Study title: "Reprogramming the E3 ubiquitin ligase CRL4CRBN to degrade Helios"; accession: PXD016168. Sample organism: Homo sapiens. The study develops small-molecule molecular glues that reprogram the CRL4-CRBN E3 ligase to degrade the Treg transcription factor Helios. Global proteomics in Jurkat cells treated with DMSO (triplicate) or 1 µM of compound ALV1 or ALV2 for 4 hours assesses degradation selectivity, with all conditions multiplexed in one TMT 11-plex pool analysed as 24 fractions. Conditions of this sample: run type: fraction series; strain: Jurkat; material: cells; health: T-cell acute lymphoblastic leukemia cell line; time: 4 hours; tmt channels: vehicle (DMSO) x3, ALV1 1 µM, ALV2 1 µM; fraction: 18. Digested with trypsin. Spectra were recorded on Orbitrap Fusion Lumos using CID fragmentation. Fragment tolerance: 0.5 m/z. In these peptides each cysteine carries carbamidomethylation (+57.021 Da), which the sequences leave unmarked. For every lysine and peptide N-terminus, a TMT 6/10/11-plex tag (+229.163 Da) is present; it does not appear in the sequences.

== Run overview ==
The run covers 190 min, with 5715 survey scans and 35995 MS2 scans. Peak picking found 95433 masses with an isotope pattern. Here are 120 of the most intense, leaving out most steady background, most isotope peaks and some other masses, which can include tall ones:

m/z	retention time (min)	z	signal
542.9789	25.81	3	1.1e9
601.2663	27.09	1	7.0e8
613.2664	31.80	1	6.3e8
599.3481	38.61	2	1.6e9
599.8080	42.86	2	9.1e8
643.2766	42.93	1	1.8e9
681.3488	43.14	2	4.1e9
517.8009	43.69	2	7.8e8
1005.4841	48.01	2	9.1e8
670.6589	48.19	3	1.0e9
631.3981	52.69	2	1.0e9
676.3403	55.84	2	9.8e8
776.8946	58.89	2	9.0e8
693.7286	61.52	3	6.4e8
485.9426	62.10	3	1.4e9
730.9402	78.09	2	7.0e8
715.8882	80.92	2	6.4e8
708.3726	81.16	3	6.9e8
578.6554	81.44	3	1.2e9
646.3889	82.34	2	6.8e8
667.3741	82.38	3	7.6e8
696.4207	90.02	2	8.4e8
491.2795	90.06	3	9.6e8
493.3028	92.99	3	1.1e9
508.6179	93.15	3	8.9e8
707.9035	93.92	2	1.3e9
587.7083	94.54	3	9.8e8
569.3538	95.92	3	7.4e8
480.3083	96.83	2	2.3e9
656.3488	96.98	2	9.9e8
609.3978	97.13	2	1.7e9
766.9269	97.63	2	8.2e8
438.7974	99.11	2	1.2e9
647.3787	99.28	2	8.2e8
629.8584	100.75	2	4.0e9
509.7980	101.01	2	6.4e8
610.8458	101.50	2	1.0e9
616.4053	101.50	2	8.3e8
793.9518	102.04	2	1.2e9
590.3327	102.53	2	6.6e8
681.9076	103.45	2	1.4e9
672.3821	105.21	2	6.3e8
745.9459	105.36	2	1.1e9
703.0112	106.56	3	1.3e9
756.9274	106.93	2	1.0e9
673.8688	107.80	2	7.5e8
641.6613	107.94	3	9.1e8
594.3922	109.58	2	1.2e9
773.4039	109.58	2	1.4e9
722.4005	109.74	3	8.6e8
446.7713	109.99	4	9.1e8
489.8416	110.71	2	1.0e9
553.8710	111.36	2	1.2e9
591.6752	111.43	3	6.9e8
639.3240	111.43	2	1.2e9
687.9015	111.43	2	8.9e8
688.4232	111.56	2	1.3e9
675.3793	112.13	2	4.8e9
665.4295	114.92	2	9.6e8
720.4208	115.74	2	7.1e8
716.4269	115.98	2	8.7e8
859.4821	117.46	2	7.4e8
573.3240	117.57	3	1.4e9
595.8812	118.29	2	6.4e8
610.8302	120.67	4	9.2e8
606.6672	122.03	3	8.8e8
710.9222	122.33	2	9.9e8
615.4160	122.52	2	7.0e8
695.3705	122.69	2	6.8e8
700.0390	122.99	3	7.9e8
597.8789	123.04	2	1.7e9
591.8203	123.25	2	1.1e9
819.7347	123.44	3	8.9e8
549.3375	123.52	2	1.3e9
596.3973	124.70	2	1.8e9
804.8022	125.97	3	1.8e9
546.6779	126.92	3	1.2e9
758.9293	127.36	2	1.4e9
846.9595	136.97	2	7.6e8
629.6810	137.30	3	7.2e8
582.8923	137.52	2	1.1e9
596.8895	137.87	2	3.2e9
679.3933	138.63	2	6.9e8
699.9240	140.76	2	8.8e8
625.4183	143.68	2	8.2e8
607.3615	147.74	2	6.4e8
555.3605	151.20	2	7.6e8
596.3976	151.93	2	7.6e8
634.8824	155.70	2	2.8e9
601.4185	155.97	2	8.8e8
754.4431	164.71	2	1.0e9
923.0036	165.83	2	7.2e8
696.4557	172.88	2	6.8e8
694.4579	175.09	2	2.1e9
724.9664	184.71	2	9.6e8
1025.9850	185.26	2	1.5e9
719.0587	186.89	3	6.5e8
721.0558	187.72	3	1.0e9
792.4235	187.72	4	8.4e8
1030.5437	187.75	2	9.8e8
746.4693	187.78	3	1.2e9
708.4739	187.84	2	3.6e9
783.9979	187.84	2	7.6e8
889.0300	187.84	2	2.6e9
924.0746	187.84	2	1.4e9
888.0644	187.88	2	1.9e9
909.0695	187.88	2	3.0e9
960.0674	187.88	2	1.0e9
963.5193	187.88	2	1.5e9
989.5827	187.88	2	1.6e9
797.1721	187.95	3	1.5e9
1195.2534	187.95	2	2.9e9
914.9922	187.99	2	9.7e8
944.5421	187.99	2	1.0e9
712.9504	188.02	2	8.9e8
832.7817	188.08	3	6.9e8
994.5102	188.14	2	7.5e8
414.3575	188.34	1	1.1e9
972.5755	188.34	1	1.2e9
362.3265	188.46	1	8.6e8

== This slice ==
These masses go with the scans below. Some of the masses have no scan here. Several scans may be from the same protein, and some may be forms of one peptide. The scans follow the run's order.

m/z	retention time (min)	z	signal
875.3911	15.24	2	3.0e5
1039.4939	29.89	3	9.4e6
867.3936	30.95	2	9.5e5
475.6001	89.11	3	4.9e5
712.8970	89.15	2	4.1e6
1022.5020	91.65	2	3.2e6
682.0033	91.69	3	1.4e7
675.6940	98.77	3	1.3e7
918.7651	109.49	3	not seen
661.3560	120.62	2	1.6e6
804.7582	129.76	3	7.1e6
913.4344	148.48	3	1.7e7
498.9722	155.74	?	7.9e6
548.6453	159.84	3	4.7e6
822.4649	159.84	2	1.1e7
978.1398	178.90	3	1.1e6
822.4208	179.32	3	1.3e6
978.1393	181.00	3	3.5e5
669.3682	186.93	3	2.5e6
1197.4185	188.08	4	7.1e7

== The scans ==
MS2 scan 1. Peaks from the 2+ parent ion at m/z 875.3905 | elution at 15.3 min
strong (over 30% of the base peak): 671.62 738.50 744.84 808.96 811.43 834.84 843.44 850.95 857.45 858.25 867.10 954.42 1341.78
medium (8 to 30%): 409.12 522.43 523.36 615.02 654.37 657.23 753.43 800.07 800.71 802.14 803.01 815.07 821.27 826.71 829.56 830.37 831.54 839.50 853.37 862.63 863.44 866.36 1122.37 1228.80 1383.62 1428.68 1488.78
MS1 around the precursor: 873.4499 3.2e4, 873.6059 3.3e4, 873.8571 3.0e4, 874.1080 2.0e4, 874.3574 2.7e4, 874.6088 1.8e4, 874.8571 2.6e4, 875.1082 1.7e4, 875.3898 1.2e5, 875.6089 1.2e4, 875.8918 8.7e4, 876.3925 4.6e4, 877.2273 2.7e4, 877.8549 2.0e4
Peak annotations: 409.12: y3, 522.43: y4, 1383.62: y12, 523.36: b3, 738.50: b5, 839.50: b6, 954.42: b7, 1228.80: b9, 615.02: b9++, 1341.78: b10, 671.62: b10++, 1488.78: b11, 744.84: b11++, 808.96: b12++, 1122.37: y9-H2O, 866.36: precursor-H2O++
Putative peptide: HGVSQTDCNIM[Oxidation]QD 99%
Protein: Chromodomain-helicase-DNA-binding protein 8 (CHD8, Q9HCK8)

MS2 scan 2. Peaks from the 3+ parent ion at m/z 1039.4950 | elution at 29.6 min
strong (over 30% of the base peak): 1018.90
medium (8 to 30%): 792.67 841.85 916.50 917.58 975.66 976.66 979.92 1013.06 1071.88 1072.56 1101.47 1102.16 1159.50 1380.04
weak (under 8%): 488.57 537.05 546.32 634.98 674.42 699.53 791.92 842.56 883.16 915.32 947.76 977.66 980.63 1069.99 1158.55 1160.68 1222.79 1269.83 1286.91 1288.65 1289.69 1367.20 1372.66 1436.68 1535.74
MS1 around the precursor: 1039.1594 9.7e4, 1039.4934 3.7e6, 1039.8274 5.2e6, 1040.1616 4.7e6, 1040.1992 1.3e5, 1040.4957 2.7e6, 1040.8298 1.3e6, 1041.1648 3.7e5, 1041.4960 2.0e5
Peak annotations: none
Putative peptide: not identified

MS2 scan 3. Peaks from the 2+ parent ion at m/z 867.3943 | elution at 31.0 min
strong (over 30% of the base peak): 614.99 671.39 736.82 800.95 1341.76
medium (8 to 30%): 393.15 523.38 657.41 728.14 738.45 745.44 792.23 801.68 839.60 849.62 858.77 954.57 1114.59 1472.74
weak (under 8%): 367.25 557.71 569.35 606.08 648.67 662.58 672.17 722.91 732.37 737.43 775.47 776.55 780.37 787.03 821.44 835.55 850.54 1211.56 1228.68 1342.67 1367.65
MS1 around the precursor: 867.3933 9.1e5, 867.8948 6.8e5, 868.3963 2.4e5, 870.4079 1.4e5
Against scan 1, the neutral mass is about 15.99 Da lighter. Shared peaks include that scan's b3, b5, b6, b7, b9, b9++, b10 and b10++. Shifted by that mass, divided by the ion's charge: that scan's b11 to 1472.74, b11++ to 736.82, b12++ to 800.95, y3 to 393.15, y12 to 1367.65.
Peak annotations: 393.15: y3, 780.37: y6, 1367.65: y12, 367.25: b1, 523.38: b3, 738.45: b5, 839.60: b6, 954.57: b7, 1114.59: b8, 1228.68: b9, 614.99: b9++, 1341.76: b10, 671.39: b10++, 1472.74: b11, 736.82: b11++, 800.95: b12++, 821.44: b6-H2O, 728.14: b11-H2O++, 858.77: precursor-H2O++, 1342.67: b10 M+1
Putative peptide: HGVSQTDCNIMQD 99%
Protein: Chromodomain-helicase-DNA-binding protein 8 (CHD8, Q9HCK8)

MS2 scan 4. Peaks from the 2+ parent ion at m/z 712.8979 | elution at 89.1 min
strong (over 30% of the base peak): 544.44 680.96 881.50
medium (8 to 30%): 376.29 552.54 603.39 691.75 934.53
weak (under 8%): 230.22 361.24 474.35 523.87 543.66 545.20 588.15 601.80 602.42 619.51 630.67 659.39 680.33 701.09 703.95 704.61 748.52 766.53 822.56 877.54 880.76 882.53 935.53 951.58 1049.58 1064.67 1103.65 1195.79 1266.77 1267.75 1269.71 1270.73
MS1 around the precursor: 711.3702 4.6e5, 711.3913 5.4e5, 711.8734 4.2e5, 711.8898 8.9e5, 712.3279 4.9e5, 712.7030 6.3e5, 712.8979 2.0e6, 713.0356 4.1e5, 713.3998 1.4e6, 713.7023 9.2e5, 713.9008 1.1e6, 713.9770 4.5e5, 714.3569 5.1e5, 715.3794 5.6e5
Peak annotations: 376.29: y1, 544.44: y3, 659.39: y4, 822.56: y5, 951.58: y6, 1064.67: y7, 361.24: b1, 474.35: b2, 603.39: b3, 766.53: b4, 881.50: b5, 1049.58: b7, 934.53: y6-NH3, 523.87: y7-H2O++, 748.52: b4-H2O, 703.95: precursor-H2O++, 882.53: b5 M+1, 935.53: y6-NH3 M+1
Putative peptide: MLEYDPAK 99%
Protein: Dual specificity protein kinase CLK1 (CLK1, P49759)

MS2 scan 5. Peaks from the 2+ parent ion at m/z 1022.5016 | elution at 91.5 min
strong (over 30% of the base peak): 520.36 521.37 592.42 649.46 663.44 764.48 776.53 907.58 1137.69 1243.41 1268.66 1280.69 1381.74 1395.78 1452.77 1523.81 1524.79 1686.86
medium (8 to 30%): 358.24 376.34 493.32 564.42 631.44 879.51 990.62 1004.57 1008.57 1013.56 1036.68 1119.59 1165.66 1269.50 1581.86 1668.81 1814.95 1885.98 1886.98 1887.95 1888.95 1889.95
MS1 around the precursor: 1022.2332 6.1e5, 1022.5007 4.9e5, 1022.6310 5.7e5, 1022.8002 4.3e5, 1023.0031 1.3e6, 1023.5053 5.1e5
Peak annotations: 376.34: y1, 520.36: y3, 649.46: y4, 764.48: y5, 879.51: y6, 1008.57: y7, 1137.69: y8, 1268.66: y9, 1381.74: y10, 1452.77: y11, 1523.81: y12, 1686.86: y13, 358.24: b2, 521.37: b3, 592.42: b4, 663.44: b5, 776.53: b6, 907.58: b7, 1036.68: b8, 1165.66: b9, 1280.69: b10, 1395.78: b11, 1524.79: b12, 1581.86: b13, 1668.81: b14, 631.44: y4-H2O, 990.62: y7-H2O, 1119.59: y8-H2O, 493.32: a3, 564.42: a4, 1013.56: precursor-H2O++, 1269.50: y9 M+1
Putative peptide: GAYAAIMEEDDEGSK 99%
Protein: Chromodomain-helicase-DNA-binding protein 8 (CHD8, Q9HCK8)

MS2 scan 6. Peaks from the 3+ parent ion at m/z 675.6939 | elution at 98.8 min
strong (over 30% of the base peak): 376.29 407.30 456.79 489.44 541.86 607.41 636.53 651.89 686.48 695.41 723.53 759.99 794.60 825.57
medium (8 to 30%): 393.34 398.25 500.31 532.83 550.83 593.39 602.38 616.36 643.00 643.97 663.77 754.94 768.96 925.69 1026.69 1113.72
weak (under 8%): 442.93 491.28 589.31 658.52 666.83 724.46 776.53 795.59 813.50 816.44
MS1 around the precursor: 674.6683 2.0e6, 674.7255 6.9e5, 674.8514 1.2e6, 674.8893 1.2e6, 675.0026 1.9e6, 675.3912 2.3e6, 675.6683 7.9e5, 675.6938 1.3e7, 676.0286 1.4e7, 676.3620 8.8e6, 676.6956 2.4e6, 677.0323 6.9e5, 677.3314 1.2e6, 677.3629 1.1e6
Peak annotations: 376.29: y1, 489.44: y2, 636.53: y3, 723.53: y4, 794.60: y5, 925.69: y6, 1026.69: y7, 1113.72: y8, 589.31: b4, 813.50: b6, 407.30: b6++, 456.79: b7++, 550.83: b9++, 616.36: b10++, 651.89: b11++, 695.41: b12++, 768.96: b13++, 825.57: b14++, 776.53: y5-H2O, 658.52: b5-H2O, 491.28: b8-H2O++, 541.86: b9-H2O++, 643.00: b11-H2O++, 686.48: b12-H2O++, 759.99: b13-H2O++, 816.44: b14-H2O++, 398.25: b6-H2O++ or y5++, 500.31: b8++ or b3-H2O, 724.46: y4 M+1, 795.59: y5 M+1
Putative peptide: GACASHVSTMASFLK 99%
Protein: Drebrin-like protein (DBNL, Q9UJU6)

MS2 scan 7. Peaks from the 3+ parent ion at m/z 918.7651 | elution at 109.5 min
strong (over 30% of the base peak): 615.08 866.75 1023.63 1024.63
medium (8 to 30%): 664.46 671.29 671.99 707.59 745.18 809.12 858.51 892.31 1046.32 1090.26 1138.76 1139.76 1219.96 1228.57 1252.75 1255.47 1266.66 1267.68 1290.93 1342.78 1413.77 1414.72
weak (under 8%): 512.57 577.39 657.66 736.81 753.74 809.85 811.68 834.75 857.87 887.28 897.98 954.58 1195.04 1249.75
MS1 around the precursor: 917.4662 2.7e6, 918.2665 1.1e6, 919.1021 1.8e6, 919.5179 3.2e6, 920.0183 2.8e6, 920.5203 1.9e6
Compared with scan 1, the neutral mass is about 1004.51 Da heavier. Shared peaks include that scan's b7, b9, b9++, b10++, b11++ and b12++. Moved by the same mass: scan 1's y3 to 1413.77 (y12 here).
Peak annotations: 577.39: y5, 664.46: y6, 1023.63: y9, 512.57: y9++, 1138.76: y10, 1266.66: y11, 1413.77: y12, 707.59: y12++, 954.58: b7, 1228.57: b9, 615.08: b9++, 671.29: b10++, 745.18: b11++, 809.12: b12++, 866.75: b13++, 1046.32: b16++, 1219.96: b19++, 1255.47: b20++, 1290.93: b21++, 1249.75: y11-NH3, 1024.63: y9 M+1, 1139.76: y10 M+1
Putative peptide: HGVSQTDCNIM[Oxidation]QDPDFSFLAAR 99%
Protein: Chromodomain-helicase-DNA-binding protein 8 (CHD8, Q9HCK8)

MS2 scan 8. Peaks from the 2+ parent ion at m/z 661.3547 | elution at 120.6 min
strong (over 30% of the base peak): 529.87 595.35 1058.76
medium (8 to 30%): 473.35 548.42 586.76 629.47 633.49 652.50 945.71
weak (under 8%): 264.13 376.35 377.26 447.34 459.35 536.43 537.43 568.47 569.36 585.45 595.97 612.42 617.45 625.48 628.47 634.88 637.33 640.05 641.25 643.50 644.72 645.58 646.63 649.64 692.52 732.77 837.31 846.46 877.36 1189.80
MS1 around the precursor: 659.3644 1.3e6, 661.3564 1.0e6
Peak annotations: 264.13: y2, 377.26: y3, 846.46: b5, 945.71: b6, 1058.76: b7, 1189.80: b8, 459.35: y4-NH3, 652.50: precursor-H2O++
Putative peptide: LVQM[Oxidation]EVLMN 95%
Protein: Nuclear pore complex protein Nup93 (NUP93, Q8N1F7)

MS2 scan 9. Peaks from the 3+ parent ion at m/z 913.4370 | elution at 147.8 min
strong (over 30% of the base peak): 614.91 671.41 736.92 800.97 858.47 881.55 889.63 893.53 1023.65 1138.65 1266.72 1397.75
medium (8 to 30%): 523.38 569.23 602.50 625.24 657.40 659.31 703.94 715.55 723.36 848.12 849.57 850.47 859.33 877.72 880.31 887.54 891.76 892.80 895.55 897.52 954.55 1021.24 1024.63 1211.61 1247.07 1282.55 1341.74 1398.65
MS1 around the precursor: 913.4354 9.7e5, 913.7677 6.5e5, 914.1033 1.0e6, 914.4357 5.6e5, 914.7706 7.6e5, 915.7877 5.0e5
Relative to scan 7, this peptide measures about 15.98 Da lighter. Shared peaks include that scan's b7, b9++, b10++, y9, y10 and y11. Moved by the same mass, divided by the ion's charge: scan 7's b11++ to 736.92, b12++ to 800.97, b13++ to 858.47, b20++ to 1247.07, b21++ to 1282.55.
Peak annotations: 1023.65: y9, 1138.65: y10, 1266.72: y11, 1397.75: y12, 523.38: b3, 954.55: b7, 614.91: b9++, 1341.74: b10, 671.41: b10++, 736.92: b11++, 800.97: b12++, 858.47: b13++, 1247.07: b20++, 1282.55: b21++, 849.57: b13-H2O++, 1211.61: b19++ or b9-NH3, 1024.63: y9 M+1, 1398.65: y12 M+1
Putative peptide: HGVSQTDCNIMQDPDFSFLAAR 90%
Protein: Chromodomain-helicase-DNA-binding protein 8 (CHD8, Q9HCK8)

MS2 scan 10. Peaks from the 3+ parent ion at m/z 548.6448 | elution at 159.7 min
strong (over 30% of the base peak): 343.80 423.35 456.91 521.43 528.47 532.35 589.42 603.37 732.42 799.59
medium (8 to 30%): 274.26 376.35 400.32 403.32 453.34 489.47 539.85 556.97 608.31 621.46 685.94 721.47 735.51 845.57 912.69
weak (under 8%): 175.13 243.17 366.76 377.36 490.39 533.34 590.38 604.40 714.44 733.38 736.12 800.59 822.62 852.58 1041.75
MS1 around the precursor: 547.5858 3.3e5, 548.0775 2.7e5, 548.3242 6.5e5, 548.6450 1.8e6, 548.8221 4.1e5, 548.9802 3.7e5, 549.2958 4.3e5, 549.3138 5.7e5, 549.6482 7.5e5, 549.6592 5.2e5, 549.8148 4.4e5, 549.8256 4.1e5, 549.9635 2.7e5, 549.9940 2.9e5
Peak annotations: 175.13: y1, 274.26: y2, 403.32: y3, 532.35: y4, 603.37: y5, 732.42: y6, 366.76: y6++, 845.57: y7, 423.35: y7++, 528.47: y9++, 490.39: b2, 589.42: b3, 343.80: b4++, 799.59: b5, 400.32: b5++, 912.69: b6, 456.91: b6++, 1041.75: b7, 521.43: b7++, 556.97: b8++, 621.46: b9++, 685.94: b10++, 735.51: b11++, 714.44: y6-H2O, 533.34: y4 M+1, 590.38: b3 M+1, 604.40: y5 M+1, 733.38: y6 M+1, 800.59: b5 M+1
Putative peptide: PYVPLLEAEEVR 99%
Protein: ATP-dependent RNA helicase DHX30 (DHX30, Q7L2E3)

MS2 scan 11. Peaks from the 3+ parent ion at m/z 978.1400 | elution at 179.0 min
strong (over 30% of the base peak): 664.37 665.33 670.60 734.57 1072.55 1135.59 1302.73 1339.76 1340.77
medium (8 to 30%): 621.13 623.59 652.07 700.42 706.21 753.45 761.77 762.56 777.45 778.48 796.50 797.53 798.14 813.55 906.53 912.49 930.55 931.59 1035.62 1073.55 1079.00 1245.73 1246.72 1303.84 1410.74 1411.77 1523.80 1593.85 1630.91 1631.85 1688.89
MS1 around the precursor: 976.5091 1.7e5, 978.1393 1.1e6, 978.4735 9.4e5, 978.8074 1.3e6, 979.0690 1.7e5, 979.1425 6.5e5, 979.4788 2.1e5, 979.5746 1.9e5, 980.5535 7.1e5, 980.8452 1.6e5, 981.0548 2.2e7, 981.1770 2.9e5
Peak annotations: 664.37: y5, 777.45: y6, 906.53: y7, 1035.62: y8, 1245.73: y10, 623.59: y10++, 1302.73: y11, 652.07: y11++, 761.77: y13++, 1593.85: y14, 912.49: b5, 1072.55: b6, 1339.76: b9, 670.60: b9++, 1410.74: b10, 734.57: b11++, 1630.91: b12, 1079.00: b17++, 665.33: y5 M+1, 778.48: y6 M+1, 1073.55: b6 M+1, 1246.72: y10 M+1, 1303.84: y11 M+1, 1340.77: b9 M+1, 1411.77: b10 M+1, 1631.85: b12 M+1
Putative peptide: YIYDQCPAVAGYGPIEQ[Deamidated]LPDYNR 45% / YIYDQCPAVAGYGPIEQLPDYN[Deamidated]R 45%
Protein: Cytochrome b-c1 complex subunit 1, mitochondrial (UQCRC1, P31930)

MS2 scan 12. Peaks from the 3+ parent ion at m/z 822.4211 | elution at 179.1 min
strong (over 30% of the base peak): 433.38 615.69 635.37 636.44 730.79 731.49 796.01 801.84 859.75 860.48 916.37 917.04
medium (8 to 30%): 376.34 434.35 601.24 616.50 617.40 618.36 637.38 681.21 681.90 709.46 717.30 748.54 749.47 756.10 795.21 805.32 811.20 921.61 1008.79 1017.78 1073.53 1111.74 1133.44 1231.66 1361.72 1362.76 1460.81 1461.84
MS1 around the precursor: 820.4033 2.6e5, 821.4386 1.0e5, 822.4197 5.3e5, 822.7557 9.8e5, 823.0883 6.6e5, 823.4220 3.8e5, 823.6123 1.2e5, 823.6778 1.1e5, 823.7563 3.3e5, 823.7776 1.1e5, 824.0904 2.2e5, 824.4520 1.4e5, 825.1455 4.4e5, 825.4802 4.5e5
Peak annotations: 376.34: y1, 433.38: y2, 635.37: y4, 748.54: y5, 615.69: b11++, 681.21: b12++, 730.79: b13++, 795.21: b14++, 859.75: b15++, 916.37: b16++, 617.40: y4-H2O, 731.49: y5-NH3, 917.04: y15-H2O++, 434.35: y2 M+1, 636.44: y4 M+1
Putative peptide: VAGTGEGGLEEMVEELN[Deamidated]SGK 55%
Protein: Drebrin-like protein (DBNL, Q9UJU6), if the peptide is right

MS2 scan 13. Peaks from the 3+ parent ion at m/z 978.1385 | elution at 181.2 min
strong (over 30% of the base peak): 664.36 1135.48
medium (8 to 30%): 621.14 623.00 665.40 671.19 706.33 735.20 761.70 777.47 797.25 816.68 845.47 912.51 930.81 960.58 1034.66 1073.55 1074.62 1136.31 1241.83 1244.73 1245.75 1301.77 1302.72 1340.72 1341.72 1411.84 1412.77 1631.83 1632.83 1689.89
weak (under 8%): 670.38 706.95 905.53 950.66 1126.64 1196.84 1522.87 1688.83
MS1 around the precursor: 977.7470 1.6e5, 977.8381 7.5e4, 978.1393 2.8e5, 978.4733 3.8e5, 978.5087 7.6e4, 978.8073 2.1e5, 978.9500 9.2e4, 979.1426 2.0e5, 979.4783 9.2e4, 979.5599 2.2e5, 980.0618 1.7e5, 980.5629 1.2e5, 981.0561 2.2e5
Peak annotations: 664.36: y5, 777.47: y6, 905.53: y7, 1034.66: y8, 1244.73: y10, 623.00: y10++, 1301.77: y11, 761.70: y13++, 797.25: y14++, 930.81: y17++, 1073.55: b6, 1340.72: b9, 1411.84: b10, 735.20: b11++, 1631.83: b12, 816.68: b12++, 1688.83: b13, 1135.48: b18++, 665.40: y5 M+1, 1074.62: b6 M+1, 1245.75: y10 M+1, 1302.72: y11 M+1, 1341.72: b9 M+1, 1412.77: b10 M+1, 1632.83: b12 M+1
Putative peptide: YIYDQ[Deamidated]CPAVAGYGPIEQLPDYNR 55%
Protein: Cytochrome b-c1 complex subunit 1, mitochondrial (UQCRC1, P31930), if the peptide is right

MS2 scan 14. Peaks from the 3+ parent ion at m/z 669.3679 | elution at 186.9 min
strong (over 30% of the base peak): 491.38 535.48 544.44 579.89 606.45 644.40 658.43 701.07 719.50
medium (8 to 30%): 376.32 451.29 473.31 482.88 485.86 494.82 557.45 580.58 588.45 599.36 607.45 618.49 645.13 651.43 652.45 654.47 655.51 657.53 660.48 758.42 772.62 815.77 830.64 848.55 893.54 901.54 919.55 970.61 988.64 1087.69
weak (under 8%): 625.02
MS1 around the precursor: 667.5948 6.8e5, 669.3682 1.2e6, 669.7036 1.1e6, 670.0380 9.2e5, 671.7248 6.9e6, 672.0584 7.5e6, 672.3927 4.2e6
Peak annotations: 376.32: y1, 491.38: y2, 606.45: y3, 719.50: y4, 848.55: y5, 919.55: y6, 557.45: b3, 830.64: b5, 901.54: b6, 988.64: b7, 494.82: b7++, 1087.69: b8, 544.44: b8++, 579.89: b9++, 644.40: b10++, 701.07: b11++, 758.42: b12++, 970.61: b7-H2O, 485.86: b7-H2O++, 535.48: b8-H2O++, 607.45: y3 M+1
Putative peptide: LVDLCASVAELDDK 99%
Protein: Nuclear pore complex protein Nup93 (NUP93, Q8N1F7)

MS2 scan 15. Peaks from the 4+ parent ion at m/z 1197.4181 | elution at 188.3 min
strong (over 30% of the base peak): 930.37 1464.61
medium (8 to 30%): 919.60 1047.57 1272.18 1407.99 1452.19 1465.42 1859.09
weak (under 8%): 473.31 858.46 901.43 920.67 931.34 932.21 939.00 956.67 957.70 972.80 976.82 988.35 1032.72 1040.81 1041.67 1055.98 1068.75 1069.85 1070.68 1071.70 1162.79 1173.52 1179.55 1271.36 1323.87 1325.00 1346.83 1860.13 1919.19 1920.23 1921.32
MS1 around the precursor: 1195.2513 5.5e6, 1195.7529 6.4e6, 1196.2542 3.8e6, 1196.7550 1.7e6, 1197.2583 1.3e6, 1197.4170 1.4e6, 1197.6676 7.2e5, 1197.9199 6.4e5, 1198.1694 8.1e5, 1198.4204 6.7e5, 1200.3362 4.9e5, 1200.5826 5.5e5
Peak annotations: 1040.81: y8, 1323.87: y11, 1859.09: y16, 930.37: y16++, 988.35: b15++, 1173.52: b18++, 1407.99: b22++, 1464.61: b23++, 1325.00: y11 M+1, 1860.13: y16 M+1
Putative peptide: VNLSQDLEHQLQNIIQELNLEILPPPEDPSVPVALNIGK as its M+1 isotope 55%
Protein: ATP-dependent RNA helicase A (DHX9, Q08211), if the peptide is right

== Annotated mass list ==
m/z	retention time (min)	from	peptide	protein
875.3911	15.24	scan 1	HGVSQTDCNIM[Oxidation]QD	CHD8
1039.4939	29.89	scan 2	unassigned	-
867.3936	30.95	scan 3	HGVSQTDCNIMQD	CHD8
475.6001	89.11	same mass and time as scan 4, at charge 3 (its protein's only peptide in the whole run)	MLEYDPAK	CLK1 (rests on one peptide)
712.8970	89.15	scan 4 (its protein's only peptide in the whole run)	MLEYDPAK	CLK1 (rests on one peptide)
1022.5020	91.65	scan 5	GAYAAIMEEDDEGSK	CHD8
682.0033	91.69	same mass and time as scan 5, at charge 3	GAYAAIMEEDDEGSK	CHD8
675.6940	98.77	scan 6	GACASHVSTMASFLK	DBNL
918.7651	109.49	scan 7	HGVSQTDCNIM[Oxidation]QDPDFSFLAAR	CHD8
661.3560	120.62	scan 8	LVQM[Oxidation]EVLMN	NUP93
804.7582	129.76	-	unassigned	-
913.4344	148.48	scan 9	HGVSQTDCNIMQDPDFSFLAAR	CHD8
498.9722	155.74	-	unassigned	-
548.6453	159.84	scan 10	PYVPLLEAEEVR	DHX30
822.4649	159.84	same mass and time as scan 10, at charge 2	PYVPLLEAEEVR	DHX30
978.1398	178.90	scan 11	YIYDQCPAVAGYGPIEQ[Deamidated]LPDYNR (site uncertain)	UQCRC1
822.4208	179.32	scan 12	VAGTGEGGLEEMVEELN[Deamidated]SGK (uncertain)	DBNL, if the peptide is right
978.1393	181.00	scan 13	YIYDQ[Deamidated]CPAVAGYGPIEQLPDYNR (uncertain)	UQCRC1, if the peptide is right
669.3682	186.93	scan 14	LVDLCASVAELDDK	NUP93
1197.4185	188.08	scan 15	VNLSQDLEHQLQNIIQELNLEILPPPEDPSVPVALNIGK as its M+1 isotope (uncertain)	DHX9, if the peptide is right

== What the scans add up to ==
- Scans 1, 3, 5, 7 and 9: 3 peptides of Chromodomain-helicase-DNA-binding protein 8 (CHD8, Q9HCK8). These scans cover residues 1310-1324 and 1940-1961 of its 2581 residues.
- Scans 8 and 14: 2 peptides of Nuclear pore complex protein Nup93 (NUP93, Q8N1F7). These scans cover residues 205-218 and 811-819 of its 819 residues.